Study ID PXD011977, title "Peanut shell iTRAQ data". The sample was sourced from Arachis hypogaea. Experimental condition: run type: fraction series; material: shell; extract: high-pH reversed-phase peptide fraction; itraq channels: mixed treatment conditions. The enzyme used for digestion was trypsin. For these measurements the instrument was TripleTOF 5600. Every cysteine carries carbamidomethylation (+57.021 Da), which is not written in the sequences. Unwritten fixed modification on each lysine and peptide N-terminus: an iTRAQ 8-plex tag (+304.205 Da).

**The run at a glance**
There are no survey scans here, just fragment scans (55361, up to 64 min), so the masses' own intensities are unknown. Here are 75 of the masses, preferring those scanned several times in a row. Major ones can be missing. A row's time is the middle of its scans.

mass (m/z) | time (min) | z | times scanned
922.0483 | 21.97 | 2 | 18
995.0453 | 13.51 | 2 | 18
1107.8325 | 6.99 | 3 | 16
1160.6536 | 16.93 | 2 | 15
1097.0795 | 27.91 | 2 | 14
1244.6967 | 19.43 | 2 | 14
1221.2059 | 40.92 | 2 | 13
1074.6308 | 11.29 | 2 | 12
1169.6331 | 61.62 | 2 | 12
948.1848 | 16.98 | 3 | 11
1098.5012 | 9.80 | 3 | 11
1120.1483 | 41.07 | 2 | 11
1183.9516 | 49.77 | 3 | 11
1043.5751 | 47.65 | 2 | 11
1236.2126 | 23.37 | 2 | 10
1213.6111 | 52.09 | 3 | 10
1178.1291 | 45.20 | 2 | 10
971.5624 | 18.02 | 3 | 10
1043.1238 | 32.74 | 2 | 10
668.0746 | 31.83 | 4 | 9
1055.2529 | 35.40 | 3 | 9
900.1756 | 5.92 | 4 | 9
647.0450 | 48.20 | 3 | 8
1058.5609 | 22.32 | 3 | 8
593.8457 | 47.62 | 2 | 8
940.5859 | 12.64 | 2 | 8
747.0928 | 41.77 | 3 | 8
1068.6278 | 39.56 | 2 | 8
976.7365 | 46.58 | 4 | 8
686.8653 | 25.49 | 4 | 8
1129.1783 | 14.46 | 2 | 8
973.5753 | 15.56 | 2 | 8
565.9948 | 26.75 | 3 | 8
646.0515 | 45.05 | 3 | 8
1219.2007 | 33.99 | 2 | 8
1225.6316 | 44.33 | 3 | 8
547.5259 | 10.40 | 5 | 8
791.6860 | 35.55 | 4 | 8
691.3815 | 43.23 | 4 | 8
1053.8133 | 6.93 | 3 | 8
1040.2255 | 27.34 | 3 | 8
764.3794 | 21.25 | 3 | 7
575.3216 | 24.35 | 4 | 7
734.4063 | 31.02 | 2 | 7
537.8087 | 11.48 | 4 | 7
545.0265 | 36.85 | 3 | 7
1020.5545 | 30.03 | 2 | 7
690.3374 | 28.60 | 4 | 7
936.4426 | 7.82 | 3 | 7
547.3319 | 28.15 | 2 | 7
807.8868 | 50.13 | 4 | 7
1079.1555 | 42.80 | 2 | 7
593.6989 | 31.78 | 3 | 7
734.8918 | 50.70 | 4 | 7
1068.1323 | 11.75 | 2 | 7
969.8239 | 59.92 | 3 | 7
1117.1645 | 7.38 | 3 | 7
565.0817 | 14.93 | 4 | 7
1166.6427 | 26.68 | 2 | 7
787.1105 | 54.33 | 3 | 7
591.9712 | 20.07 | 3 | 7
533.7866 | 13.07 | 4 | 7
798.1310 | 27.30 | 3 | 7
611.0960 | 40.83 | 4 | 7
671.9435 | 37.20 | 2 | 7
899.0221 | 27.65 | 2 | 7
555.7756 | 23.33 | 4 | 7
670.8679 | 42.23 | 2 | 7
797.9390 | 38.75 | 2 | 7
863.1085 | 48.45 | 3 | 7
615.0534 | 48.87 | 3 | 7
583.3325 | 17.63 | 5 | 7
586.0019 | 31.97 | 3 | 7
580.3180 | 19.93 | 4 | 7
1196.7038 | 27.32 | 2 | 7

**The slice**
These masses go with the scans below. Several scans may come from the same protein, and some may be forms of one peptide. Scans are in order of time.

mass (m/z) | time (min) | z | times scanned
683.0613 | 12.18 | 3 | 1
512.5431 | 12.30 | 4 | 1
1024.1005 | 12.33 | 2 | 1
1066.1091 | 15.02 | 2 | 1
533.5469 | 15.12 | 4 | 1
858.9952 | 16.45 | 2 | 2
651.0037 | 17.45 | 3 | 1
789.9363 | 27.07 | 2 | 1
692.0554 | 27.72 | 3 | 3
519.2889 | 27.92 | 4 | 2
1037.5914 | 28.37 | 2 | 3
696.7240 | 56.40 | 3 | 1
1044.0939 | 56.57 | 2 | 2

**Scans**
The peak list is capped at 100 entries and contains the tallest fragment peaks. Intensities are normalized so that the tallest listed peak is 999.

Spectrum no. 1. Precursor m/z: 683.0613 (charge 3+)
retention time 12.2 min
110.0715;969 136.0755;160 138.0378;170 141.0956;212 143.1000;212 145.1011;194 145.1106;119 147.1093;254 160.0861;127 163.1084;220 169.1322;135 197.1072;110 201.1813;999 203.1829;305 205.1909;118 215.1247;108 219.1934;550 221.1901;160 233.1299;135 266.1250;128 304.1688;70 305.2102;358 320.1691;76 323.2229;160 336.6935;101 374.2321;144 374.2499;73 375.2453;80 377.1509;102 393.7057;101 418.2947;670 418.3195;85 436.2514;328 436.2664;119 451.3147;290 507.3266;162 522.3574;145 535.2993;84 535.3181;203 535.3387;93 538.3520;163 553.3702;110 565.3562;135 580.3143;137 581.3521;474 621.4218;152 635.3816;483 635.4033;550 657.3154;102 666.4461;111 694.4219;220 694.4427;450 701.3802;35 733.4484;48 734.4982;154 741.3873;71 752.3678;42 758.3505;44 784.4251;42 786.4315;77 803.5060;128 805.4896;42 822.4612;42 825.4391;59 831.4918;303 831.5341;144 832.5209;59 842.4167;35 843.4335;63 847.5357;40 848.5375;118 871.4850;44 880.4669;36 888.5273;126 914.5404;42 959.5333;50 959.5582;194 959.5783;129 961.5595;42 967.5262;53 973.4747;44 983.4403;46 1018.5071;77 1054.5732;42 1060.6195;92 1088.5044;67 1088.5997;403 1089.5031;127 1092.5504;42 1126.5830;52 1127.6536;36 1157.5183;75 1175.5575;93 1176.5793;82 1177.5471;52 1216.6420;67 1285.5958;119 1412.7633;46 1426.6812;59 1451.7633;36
Marked peaks:
- 451.3147: y1
- 538.3520: y2
- 635.4033: y3
- 831.5341: y5
- 959.5783: y7
- 418.2947: b1
- 581.3521: b2
- 694.4427: b3
- 831.4918: b4
- 959.5582: b5
- 1088.5997: b6
- 580.3143: b7++
- 1216.6420: b8
- 1412.7633: b10
- 436.2664: y6-NH3++
- 553.3702: a2
- 666.4461: a3
- 803.5060: a4
- 110.0715: immonium H
- 136.0755: immonium Y
- 305.2102: tag ion
Peptide call: IYLHQEAGPVPSK (99%)

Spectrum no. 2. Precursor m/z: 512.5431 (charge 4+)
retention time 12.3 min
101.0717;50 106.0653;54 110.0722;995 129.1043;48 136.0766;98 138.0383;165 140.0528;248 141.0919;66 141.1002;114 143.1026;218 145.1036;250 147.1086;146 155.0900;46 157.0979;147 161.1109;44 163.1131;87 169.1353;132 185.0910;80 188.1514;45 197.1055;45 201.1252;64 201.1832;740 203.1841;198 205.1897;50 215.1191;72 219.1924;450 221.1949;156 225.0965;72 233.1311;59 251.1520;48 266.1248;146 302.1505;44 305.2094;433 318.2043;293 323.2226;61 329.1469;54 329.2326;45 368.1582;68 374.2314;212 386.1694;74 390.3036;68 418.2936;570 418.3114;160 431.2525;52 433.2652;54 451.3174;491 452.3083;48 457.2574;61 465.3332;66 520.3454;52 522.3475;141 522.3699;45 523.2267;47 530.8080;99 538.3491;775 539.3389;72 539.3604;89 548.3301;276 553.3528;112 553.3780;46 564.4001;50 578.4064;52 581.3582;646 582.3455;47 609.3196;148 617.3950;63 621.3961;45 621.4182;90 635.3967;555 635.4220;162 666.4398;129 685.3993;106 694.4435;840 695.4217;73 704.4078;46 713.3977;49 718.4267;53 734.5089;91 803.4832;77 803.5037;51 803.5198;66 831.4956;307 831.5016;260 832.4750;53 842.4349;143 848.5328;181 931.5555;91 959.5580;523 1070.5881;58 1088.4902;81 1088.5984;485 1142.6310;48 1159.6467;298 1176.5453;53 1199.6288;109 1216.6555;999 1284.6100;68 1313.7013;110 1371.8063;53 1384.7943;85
The same neutral mass as scan 1, in a different charge state and at about the same time. Shared peaks include that scan's b3, b4, b5, b6, b8, y1, y2 and y3.
Marked peaks:
- 451.3174: y1
- 538.3491: y2
- 635.3967: y3
- 318.2043: y3++
- 418.2936: b1
- 581.3582: b2
- 694.4435: b3
- 831.5016: b4
- 959.5580: b5
- 1088.5984: b6
- 1159.6467: b7
- 1216.6555: b8
- 1313.7013: b9
- 520.3454: y2-H2O
- 617.3950: y3-H2O
- 1070.5881: b6-H2O
- 1199.6288: b8-NH3
- 390.3036: a1
- 666.4398: a3
- 803.5037: a4
- 157.0979: internal-PS-CO
- 185.0910: internal-PS
- 266.1248: internal-HQ
- 329.1469: internal-QEA
- 101.0717: immonium Q
- 110.0722: immonium H
- 136.0766: immonium Y
- 305.2094: tag ion
Peptide call: IYLHQEAGPVPSK (99%)

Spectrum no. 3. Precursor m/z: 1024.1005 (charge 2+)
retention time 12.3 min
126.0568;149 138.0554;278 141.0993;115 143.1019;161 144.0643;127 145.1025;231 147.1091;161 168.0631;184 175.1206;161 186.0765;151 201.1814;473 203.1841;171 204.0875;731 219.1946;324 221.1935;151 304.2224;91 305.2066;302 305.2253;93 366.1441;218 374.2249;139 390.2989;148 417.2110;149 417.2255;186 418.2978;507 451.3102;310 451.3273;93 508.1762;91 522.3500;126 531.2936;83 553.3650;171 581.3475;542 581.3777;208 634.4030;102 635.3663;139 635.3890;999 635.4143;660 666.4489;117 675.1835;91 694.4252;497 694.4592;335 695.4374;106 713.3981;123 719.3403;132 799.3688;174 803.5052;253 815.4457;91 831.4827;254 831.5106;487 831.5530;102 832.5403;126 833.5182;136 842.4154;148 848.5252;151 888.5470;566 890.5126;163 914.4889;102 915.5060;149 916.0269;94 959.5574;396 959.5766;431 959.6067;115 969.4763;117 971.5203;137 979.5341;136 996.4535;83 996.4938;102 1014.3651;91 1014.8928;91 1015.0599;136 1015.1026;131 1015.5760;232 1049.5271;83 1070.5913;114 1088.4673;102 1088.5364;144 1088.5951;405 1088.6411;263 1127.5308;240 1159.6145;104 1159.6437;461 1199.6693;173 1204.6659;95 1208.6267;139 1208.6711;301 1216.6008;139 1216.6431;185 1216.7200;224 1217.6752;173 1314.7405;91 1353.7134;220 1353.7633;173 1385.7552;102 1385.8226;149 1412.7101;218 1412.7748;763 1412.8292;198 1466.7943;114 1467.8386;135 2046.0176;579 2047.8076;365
Same neutral mass as scan 1, in a different charge state and at about the same time. The peaks in common include scan 1's b4, b5, b6, b8, b10, y1, y3 and y7.
Marked peaks:
- 451.3102: y1
- 635.4143: y3
- 888.5470: y6
- 959.5766: y7
- 1088.6411: y8
- 1353.7633: y10
- 815.4457: y12++
- 418.2978: b1
- 831.5106: b4
- 959.5574: b5
- 1088.5951: b6
- 1159.6437: b7
- 1216.6431: b8
- 1412.7748: b10
- 1199.6693: y9-NH3
- 1070.5913: b6-H2O
- 390.2989: a1
- 553.3650: a2
- 666.4489: a3
- 803.5052: a4
- 1015.1026: prec-H2O++
- 1015.5760: prec-NH3++
Peptide call: IYLHQEAGPVPSK (99%)

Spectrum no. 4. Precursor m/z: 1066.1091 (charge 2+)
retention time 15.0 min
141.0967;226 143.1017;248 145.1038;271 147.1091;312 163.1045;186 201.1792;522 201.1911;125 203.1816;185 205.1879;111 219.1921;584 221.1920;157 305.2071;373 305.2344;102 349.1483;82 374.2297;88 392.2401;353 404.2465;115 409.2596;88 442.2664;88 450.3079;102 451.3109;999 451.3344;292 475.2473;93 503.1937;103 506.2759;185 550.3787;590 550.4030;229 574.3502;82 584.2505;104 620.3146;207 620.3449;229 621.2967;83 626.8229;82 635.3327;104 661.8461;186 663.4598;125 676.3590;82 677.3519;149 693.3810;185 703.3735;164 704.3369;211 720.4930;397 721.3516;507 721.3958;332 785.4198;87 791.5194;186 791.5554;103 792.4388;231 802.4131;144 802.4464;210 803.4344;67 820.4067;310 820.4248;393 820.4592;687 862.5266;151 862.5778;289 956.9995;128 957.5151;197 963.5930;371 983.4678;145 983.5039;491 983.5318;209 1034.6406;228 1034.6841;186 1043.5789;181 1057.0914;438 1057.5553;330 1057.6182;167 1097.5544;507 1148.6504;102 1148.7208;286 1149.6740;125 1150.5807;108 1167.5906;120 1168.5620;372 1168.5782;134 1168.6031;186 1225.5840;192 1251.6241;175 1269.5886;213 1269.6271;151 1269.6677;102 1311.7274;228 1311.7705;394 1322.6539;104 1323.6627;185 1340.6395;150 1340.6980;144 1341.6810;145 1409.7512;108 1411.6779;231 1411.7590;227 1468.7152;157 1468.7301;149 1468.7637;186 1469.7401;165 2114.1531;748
Marked peaks:
- 451.3109: y1
- 550.3787: y2
- 663.4598: y3
- 720.4930: y4
- 791.5194: y5
- 862.5778: y6
- 963.5930: y7
- 1034.6406: y8
- 1311.7705: y10
- 392.2401: b1
- 506.2759: b2
- 620.3146: b3
- 820.4592: b5
- 983.5039: b6
- 1097.5544: b7
- 1168.5782: b8
- 1269.6271: b9
- 1340.6980: b10
- 1411.6779: b11
- 1468.7301: b12
- 703.3735: b4-H2O
- 704.3369: b4-NH3
- 802.4464: b5-H2O
- 803.4344: b5-NH3
- 1150.5807: b8-H2O
- 1251.6241: b9-H2O
- 1322.6539: b10-H2O
- 1323.6627: b10-NH3
- 1057.0914: prec-H2O++
- 349.1483: internal-YNA
- 1469.7401: b12 13C
Peptide call: SNNTVYNATAAGIVK (99%)

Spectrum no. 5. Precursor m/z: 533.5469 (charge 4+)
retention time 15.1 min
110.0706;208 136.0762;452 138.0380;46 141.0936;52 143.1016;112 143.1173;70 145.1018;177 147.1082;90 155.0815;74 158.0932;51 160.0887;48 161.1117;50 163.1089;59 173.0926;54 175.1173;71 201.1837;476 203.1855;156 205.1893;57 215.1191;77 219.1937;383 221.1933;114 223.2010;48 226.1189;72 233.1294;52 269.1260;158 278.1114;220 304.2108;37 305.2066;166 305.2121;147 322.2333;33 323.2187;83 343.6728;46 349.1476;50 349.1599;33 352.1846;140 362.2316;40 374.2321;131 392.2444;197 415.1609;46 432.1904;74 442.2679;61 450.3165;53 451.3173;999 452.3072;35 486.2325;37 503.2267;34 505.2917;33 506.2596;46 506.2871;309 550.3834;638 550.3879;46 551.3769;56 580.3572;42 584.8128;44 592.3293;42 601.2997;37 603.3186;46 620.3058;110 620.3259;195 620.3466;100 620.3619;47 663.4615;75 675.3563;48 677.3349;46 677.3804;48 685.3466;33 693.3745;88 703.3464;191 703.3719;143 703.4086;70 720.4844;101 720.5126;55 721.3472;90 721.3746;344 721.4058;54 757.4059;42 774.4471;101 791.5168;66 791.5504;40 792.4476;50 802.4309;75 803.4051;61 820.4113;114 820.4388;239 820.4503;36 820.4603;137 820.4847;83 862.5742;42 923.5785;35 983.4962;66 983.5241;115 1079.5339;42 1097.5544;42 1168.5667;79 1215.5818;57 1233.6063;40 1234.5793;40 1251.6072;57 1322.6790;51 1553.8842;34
Same neutral mass as scan 4, in a different charge state and at about the same time. Shared peaks include that scan's b7, b8, y1, y2, y3, y4, y5 and y6.
Marked peaks:
- 451.3173: y1
- 550.3879: y2
- 663.4615: y3
- 720.4844: y4
- 791.5168: y5
- 862.5742: y6
- 392.2444: b1
- 506.2871: b2
- 620.3259: b3
- 721.3746: b4
- 820.4503: b5
- 983.4962: b6
- 1097.5544: b7
- 1168.5667: b8
- 703.3719: b4-H2O
- 802.4309: b5-H2O
- 803.4051: b5-NH3
- 1079.5339: b7-H2O
- 1251.6072: b9-H2O
- 1322.6790: b10-H2O
- 592.3293: a3
- 792.4476: a5
- 349.1476: internal-YNA
- 136.0762: immonium Y
- 305.2121: tag ion
Peptide call: SNNTVYNATAAGIVK (99%)

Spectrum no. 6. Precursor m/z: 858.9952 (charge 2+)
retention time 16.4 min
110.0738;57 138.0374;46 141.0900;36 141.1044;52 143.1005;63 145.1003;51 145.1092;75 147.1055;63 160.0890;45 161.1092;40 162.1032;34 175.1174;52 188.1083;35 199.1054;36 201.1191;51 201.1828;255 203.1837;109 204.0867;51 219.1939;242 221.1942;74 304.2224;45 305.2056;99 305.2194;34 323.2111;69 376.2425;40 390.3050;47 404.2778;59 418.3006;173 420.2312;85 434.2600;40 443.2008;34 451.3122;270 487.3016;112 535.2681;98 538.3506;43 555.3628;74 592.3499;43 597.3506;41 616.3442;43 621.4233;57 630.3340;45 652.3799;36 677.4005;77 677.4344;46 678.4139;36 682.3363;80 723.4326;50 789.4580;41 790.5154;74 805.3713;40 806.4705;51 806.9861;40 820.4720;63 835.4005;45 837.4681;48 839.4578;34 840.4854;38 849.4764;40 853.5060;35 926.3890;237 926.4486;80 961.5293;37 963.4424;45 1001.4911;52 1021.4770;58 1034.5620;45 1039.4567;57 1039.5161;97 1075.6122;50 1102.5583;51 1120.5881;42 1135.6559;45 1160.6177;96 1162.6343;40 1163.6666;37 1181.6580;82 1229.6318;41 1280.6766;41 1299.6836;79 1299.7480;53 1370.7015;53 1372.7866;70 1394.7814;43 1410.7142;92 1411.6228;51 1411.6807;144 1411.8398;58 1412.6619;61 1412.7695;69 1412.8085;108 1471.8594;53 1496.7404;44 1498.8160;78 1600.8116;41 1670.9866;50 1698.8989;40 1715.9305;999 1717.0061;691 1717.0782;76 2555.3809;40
Marked peaks: none
Peptide call: not identified

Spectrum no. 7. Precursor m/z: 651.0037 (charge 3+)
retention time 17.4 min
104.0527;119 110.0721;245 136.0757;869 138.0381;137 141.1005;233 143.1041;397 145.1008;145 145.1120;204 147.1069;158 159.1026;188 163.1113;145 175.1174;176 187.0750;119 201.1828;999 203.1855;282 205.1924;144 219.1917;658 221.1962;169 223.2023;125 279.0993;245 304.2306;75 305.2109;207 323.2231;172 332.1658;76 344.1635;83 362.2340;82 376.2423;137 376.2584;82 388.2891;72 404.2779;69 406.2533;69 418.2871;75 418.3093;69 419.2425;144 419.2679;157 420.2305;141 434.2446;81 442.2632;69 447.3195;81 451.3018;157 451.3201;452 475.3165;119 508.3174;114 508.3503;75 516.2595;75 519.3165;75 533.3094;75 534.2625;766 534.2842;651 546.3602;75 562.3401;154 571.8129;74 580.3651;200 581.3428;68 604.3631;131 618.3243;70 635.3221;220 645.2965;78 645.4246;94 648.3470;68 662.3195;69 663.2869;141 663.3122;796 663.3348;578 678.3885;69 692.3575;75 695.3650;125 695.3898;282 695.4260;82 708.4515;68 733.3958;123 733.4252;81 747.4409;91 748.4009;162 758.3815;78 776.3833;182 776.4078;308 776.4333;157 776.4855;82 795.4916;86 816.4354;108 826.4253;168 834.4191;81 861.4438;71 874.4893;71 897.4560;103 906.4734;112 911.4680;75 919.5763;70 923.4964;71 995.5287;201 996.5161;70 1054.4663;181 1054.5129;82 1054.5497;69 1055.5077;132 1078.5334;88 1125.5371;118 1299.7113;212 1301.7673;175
Marked peaks:
- 451.3201: y1
- 580.3651: y2
- 695.3898: y3
- 826.4253: y4
- 897.4560: y5
- 534.2842: b2
- 663.3348: b3
- 776.4078: b4
- 1054.5129: b6
- 1125.5371: b7
- 562.3401: y2-H2O
- 635.3221: a3
- 104.0527: immonium M
- 136.0757: immonium Y
- 305.2109: tag ion
Peptide call: NDEIYDAMDEK (90%)

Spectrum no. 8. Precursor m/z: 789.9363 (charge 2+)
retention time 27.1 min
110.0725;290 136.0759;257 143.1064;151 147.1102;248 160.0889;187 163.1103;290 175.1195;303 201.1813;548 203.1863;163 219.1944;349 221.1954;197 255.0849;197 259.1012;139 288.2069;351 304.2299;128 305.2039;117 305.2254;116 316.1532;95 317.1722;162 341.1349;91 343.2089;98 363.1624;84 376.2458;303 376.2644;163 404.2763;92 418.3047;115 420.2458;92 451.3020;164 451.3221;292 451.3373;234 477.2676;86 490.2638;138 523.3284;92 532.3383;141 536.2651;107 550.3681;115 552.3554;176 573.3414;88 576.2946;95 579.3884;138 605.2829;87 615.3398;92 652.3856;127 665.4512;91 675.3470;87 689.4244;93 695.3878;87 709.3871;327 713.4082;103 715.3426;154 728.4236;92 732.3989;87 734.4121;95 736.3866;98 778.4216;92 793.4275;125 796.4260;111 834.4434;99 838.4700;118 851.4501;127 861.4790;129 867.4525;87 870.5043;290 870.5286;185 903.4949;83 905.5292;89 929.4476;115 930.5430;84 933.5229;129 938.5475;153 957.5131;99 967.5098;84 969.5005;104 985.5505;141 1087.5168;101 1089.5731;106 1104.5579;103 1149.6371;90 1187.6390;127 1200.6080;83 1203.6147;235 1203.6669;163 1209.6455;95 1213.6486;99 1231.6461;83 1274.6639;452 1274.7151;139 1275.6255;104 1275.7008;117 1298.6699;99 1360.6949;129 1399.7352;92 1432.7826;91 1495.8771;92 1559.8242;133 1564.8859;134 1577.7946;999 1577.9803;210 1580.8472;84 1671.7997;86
Marked peaks:
- 175.1195: y1
- 288.2069: y2
- 573.3414: y5
- 870.5043: y8
- 985.5505: y9
- 1203.6147: y11
- 376.2458: b1
- 523.3284: b2
- 709.3871: b4
- 796.4260: b5
- 967.5098: y9-H2O
- 778.4216: b5-H2O
Peptide call: AFADSPIVGEIR (99%)

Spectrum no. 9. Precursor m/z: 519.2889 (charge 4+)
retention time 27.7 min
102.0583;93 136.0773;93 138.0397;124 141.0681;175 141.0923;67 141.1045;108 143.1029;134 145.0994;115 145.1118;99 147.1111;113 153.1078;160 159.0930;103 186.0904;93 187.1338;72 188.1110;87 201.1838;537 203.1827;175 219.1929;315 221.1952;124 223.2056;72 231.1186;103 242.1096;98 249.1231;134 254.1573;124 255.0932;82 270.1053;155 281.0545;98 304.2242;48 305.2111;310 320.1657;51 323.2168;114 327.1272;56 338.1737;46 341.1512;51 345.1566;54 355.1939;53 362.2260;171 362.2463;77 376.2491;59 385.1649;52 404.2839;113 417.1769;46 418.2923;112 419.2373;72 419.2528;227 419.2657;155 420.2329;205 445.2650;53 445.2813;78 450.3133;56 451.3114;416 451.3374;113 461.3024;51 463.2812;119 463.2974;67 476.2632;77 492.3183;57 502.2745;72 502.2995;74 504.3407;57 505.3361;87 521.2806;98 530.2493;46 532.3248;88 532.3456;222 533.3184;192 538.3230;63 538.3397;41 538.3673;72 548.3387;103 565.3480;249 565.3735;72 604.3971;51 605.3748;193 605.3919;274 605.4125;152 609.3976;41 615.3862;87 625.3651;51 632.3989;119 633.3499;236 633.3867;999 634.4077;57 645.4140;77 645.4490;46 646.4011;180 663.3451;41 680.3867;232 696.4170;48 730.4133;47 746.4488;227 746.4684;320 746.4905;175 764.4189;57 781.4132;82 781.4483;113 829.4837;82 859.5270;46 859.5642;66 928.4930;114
Marked peaks:
- 451.3114: y1
- 680.3867: y3
- 781.4483: y4
- 928.4930: y5
- 463.2812: b2
- 633.3867: b4
- 746.4684: b5
- 859.5642: b6
- 548.3387: y2-NH3
- 764.4189: y4-NH3
- 445.2650: b2-H2O
- 502.2995: b3-H2O
- 615.3862: b4-H2O
- 605.3919: a4
- 305.2111: tag ion
Peptide call: GTGLILGTEFTDNK (99%)

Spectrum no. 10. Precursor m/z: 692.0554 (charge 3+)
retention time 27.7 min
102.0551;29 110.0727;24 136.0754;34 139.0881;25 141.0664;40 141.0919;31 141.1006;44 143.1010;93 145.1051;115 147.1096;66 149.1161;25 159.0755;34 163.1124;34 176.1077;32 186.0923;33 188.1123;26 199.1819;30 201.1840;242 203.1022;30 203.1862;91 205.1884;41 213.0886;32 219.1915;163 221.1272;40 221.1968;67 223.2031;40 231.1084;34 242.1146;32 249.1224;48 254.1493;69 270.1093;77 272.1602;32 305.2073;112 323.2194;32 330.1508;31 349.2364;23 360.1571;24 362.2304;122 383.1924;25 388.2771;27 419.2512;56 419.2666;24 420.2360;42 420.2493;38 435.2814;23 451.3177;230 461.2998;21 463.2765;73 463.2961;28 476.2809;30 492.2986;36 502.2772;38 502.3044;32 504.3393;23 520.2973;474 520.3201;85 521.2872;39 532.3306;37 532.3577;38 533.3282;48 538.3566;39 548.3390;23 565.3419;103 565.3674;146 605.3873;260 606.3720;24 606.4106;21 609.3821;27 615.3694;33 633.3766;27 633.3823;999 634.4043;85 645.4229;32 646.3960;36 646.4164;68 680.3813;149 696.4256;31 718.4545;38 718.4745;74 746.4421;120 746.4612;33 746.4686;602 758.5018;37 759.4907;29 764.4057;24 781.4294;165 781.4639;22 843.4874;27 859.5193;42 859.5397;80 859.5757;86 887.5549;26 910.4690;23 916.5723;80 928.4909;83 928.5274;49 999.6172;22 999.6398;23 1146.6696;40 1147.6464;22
The same neutral mass as scan 9, in a different charge state and at about the same time. Recurring here: that scan's b2, b4, b5, y1, y3 and y5.
Marked peaks:
- 451.3177: y1
- 565.3674: y2
- 680.3813: y3
- 781.4294: y4
- 928.4909: y5
- 362.2304: b1
- 463.2765: b2
- 520.2973: b3
- 633.3823: b4
- 746.4686: b5
- 859.5397: b6
- 916.5723: b7
- 1146.6696: b9
- 548.3390: y2-NH3
- 764.4057: y4-NH3
- 910.4690: y5-H2O
- 615.3694: b4-H2O
- 999.6172: b8-H2O
- 435.2814: a2
- 492.2986: a3
- 605.3873: a4
- 718.4745: a5
- 141.0664: internal-TG-H2O
- 159.0755: internal-TG
- 221.1272: internal-FT-CO
- 249.1224: internal-FT
- 254.1493: internal-TGL-H2O
- 272.1602: internal-TGL
- 102.0551: immonium E
Peptide call: GTGLILGTEFTDNK (99%)

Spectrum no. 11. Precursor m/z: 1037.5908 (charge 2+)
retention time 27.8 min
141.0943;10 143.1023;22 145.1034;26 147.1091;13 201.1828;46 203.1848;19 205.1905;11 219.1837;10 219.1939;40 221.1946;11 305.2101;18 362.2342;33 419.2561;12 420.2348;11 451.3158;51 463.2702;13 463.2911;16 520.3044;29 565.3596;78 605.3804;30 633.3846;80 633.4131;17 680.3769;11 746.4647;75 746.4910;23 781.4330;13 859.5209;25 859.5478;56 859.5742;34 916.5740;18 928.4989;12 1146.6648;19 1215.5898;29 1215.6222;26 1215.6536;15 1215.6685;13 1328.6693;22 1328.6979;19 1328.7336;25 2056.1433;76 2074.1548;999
The same neutral mass as scan 10, at another charge and at about the same time. The peaks in common include that scan's b6, b7, b9, y1, y2, y3, y4 and y5.
Marked peaks:
- 451.3158: y1
- 565.3596: y2
- 680.3769: y3
- 781.4330: y4
- 928.4989: y5
- 1215.6222: y8
- 1328.6979: y9
- 362.2342: b1
- 520.3044: b3
- 633.3846: b4
- 746.4647: b5
- 859.5478: b6
- 916.5740: b7
- 1146.6648: b9
- 2074.1548: prec
- 305.2101: tag ion
Peptide call: GTGLILGTEFTDNK (99%)

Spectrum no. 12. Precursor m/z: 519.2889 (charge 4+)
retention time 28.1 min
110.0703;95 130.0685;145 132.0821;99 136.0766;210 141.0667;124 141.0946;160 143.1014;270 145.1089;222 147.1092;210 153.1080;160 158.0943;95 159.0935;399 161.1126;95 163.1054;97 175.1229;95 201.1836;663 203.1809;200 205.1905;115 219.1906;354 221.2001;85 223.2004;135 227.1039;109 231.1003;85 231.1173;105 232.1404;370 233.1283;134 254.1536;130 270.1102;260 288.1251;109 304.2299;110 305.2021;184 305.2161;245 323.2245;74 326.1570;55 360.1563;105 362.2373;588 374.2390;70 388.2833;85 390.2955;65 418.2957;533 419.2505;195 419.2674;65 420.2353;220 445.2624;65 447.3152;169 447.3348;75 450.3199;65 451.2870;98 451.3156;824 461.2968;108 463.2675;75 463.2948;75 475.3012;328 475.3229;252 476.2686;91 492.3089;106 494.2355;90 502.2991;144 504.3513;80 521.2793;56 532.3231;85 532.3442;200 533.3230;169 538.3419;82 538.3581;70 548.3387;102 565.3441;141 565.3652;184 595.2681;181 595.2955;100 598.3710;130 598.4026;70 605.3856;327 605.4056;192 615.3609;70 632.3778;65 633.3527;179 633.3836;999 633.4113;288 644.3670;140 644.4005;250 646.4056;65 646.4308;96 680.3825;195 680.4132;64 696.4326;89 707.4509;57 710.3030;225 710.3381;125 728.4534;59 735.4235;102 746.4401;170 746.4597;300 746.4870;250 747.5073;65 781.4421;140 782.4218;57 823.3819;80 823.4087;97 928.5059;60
The same precursor as scan 9 and at about the same time. Shared peaks include scan 9's b4, b5, y1, y3, y4 and y5.
Marked peaks:
- 451.3156: y1
- 565.3652: y2
- 680.3825: y3
- 781.4421: y4
- 928.5059: y5
- 362.2373: b1
- 633.3836: b4
- 746.4597: b5
- 548.3387: y2-NH3
- 445.2624: b2-H2O
- 502.2991: b3-H2O
- 728.4534: b5-H2O
- 492.3089: a3
Peptide call: GTGLILGTEFTDNK (99%)

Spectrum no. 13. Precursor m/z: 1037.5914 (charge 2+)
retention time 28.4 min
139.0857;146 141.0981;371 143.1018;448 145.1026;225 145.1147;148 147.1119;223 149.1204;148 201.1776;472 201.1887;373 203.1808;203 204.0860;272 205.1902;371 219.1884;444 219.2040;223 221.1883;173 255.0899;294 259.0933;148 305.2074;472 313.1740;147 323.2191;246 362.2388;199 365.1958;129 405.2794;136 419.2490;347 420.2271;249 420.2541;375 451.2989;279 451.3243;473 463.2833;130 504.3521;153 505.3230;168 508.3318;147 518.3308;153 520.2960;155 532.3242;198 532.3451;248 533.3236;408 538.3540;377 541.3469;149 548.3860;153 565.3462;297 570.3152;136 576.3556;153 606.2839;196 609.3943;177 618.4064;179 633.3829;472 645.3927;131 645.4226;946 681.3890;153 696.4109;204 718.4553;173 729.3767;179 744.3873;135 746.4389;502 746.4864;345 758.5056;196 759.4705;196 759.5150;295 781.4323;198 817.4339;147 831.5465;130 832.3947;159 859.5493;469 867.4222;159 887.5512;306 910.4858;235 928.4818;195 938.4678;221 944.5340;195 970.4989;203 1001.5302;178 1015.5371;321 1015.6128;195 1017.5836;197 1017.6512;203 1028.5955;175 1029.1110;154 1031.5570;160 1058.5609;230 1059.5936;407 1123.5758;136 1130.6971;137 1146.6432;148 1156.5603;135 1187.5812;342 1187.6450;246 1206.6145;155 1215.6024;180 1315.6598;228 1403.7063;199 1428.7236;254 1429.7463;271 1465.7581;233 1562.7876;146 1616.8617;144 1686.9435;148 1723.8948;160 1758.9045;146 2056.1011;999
Same precursor as scan 11. Recurring here: that scan's b3, b4, b6, b9, y1, y4, y5 and y8.
Marked peaks:
- 451.3243: y1
- 781.4323: y4
- 928.4818: y5
- 1215.6024: y8
- 362.2388: b1
- 463.2833: b2
- 520.2960: b3
- 633.3829: b4
- 859.5493: b6
- 1146.6432: b9
- 910.4858: y5-H2O
- 1028.5955: prec-H2O++
Peptide call: GTGLILGTEFTDNK (80%); else NLILQGDATFSASK at M+1 (10%)

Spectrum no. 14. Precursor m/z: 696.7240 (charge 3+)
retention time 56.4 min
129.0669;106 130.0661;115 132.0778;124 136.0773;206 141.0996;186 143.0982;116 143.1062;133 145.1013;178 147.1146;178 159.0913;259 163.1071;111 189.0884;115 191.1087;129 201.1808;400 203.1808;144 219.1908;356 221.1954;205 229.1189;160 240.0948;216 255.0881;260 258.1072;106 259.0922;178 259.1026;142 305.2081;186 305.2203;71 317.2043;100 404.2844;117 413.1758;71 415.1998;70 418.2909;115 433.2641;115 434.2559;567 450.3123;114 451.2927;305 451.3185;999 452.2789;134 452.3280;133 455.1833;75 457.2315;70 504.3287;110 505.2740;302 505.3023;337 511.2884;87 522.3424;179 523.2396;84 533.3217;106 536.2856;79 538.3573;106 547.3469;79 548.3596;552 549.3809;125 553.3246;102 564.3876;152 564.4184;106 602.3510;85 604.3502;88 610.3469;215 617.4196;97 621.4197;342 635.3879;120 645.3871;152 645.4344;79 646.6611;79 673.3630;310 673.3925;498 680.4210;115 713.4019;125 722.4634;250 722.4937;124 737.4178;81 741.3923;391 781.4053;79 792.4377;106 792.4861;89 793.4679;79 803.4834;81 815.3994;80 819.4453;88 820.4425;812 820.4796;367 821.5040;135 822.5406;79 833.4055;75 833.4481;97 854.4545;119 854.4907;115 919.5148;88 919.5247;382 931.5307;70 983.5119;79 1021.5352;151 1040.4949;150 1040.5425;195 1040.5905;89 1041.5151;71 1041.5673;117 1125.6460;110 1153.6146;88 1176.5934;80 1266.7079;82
Marked peaks:
- 451.3185: y1
- 452.2789: b1
- 553.3246: b2
- 610.3469: b3
- 741.3923: b4
- 854.4907: b5
- 983.5119: b6
- 1040.5425: b7
- 1153.6146: b8
- 1266.7079: b9
- 803.4834: y4-H2O
- 159.0913: immonium W
Peptide call: FTGMIEGLIWSPK at M+1 (99%)

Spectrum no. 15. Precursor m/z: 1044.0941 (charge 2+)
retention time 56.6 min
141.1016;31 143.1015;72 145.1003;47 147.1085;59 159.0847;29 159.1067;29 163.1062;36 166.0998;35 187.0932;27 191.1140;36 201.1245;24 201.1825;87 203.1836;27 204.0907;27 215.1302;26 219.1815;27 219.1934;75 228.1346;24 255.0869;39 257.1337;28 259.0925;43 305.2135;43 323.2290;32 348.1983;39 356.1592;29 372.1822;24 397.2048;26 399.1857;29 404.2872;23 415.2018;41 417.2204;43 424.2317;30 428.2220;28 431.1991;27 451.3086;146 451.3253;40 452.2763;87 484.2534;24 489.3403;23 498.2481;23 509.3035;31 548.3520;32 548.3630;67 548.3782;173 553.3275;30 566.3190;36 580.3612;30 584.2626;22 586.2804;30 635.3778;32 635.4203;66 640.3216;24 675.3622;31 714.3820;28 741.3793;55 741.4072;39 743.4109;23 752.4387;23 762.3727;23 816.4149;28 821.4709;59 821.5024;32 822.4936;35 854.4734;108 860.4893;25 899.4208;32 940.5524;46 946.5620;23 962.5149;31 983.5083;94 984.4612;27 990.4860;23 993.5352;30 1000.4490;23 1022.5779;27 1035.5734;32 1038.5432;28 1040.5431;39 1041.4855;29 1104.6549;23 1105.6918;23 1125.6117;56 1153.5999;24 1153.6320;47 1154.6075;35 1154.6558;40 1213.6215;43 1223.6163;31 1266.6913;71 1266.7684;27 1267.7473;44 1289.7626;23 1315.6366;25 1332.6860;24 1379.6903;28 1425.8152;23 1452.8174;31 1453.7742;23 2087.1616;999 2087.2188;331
Marked peaks:
- 451.3253: y1
- 548.3782: y2
- 821.4709: y4
- 1104.6549: y7
- 452.2763: b1
- 553.3275: b2
- 741.3793: b4
- 854.4734: b5
- 983.5083: b6
- 1040.5431: b7
- 1153.6320: b8
- 1266.6913: b9
- 1035.5734: prec-NH3++
- 2087.1616: prec
- 305.2135: tag ion
Peptide call: FTGMIEGLIWSPK (99%)

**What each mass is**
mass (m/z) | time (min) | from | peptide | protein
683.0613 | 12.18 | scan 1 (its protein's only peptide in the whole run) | IYLHQEAGPVPSK | Major facilitator superfamily (MFS) profile domain-containing protein (A0A445BRW9) (rests on one peptide)
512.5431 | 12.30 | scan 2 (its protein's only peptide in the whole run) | IYLHQEAGPVPSK | Major facilitator superfamily (MFS) profile domain-containing protein (A0A445BRW9) (rests on one peptide)
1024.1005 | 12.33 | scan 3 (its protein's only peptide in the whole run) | IYLHQEAGPVPSK | Major facilitator superfamily (MFS) profile domain-containing protein (A0A445BRW9) (rests on one peptide)
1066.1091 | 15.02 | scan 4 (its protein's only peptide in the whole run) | SNNTVYNATAAGIVK | petA (rests on one peptide)
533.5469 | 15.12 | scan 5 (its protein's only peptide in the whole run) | SNNTVYNATAAGIVK | petA (rests on one peptide)
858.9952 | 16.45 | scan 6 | unlabelled | -
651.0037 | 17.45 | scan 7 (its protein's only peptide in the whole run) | NDEIYDAMDEK | HIT domain-containing protein (A0A445EV89) (rests on one peptide)
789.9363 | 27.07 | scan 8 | AFADSPIVGEIR | a variant or close relative of Uncharacterized protein (A0A445E2J6)
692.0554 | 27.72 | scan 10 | GTGLILGTEFTDNK | Uncharacterized protein (A0A445E2J6)
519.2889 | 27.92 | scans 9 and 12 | GTGLILGTEFTDNK | Uncharacterized protein (A0A445E2J6)
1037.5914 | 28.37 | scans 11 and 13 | GTGLILGTEFTDNK | Uncharacterized protein (A0A445E2J6)
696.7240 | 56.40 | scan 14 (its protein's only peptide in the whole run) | FTGMIEGLIWSPK at M+1 | protein-serine/threonine phosphatase (A0A444X5Z3) (rests on one peptide)
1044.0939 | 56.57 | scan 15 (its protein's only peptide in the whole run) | FTGMIEGLIWSPK | protein-serine/threonine phosphatase (A0A444X5Z3) (rests on one peptide)

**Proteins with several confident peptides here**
- Scans 8, 9, 10, 11 and 12: 2 peptides of Uncharacterized protein (Ahy_A03g016212, A0A445E2J6) or of its close relatives. Scan 13 may belong here too.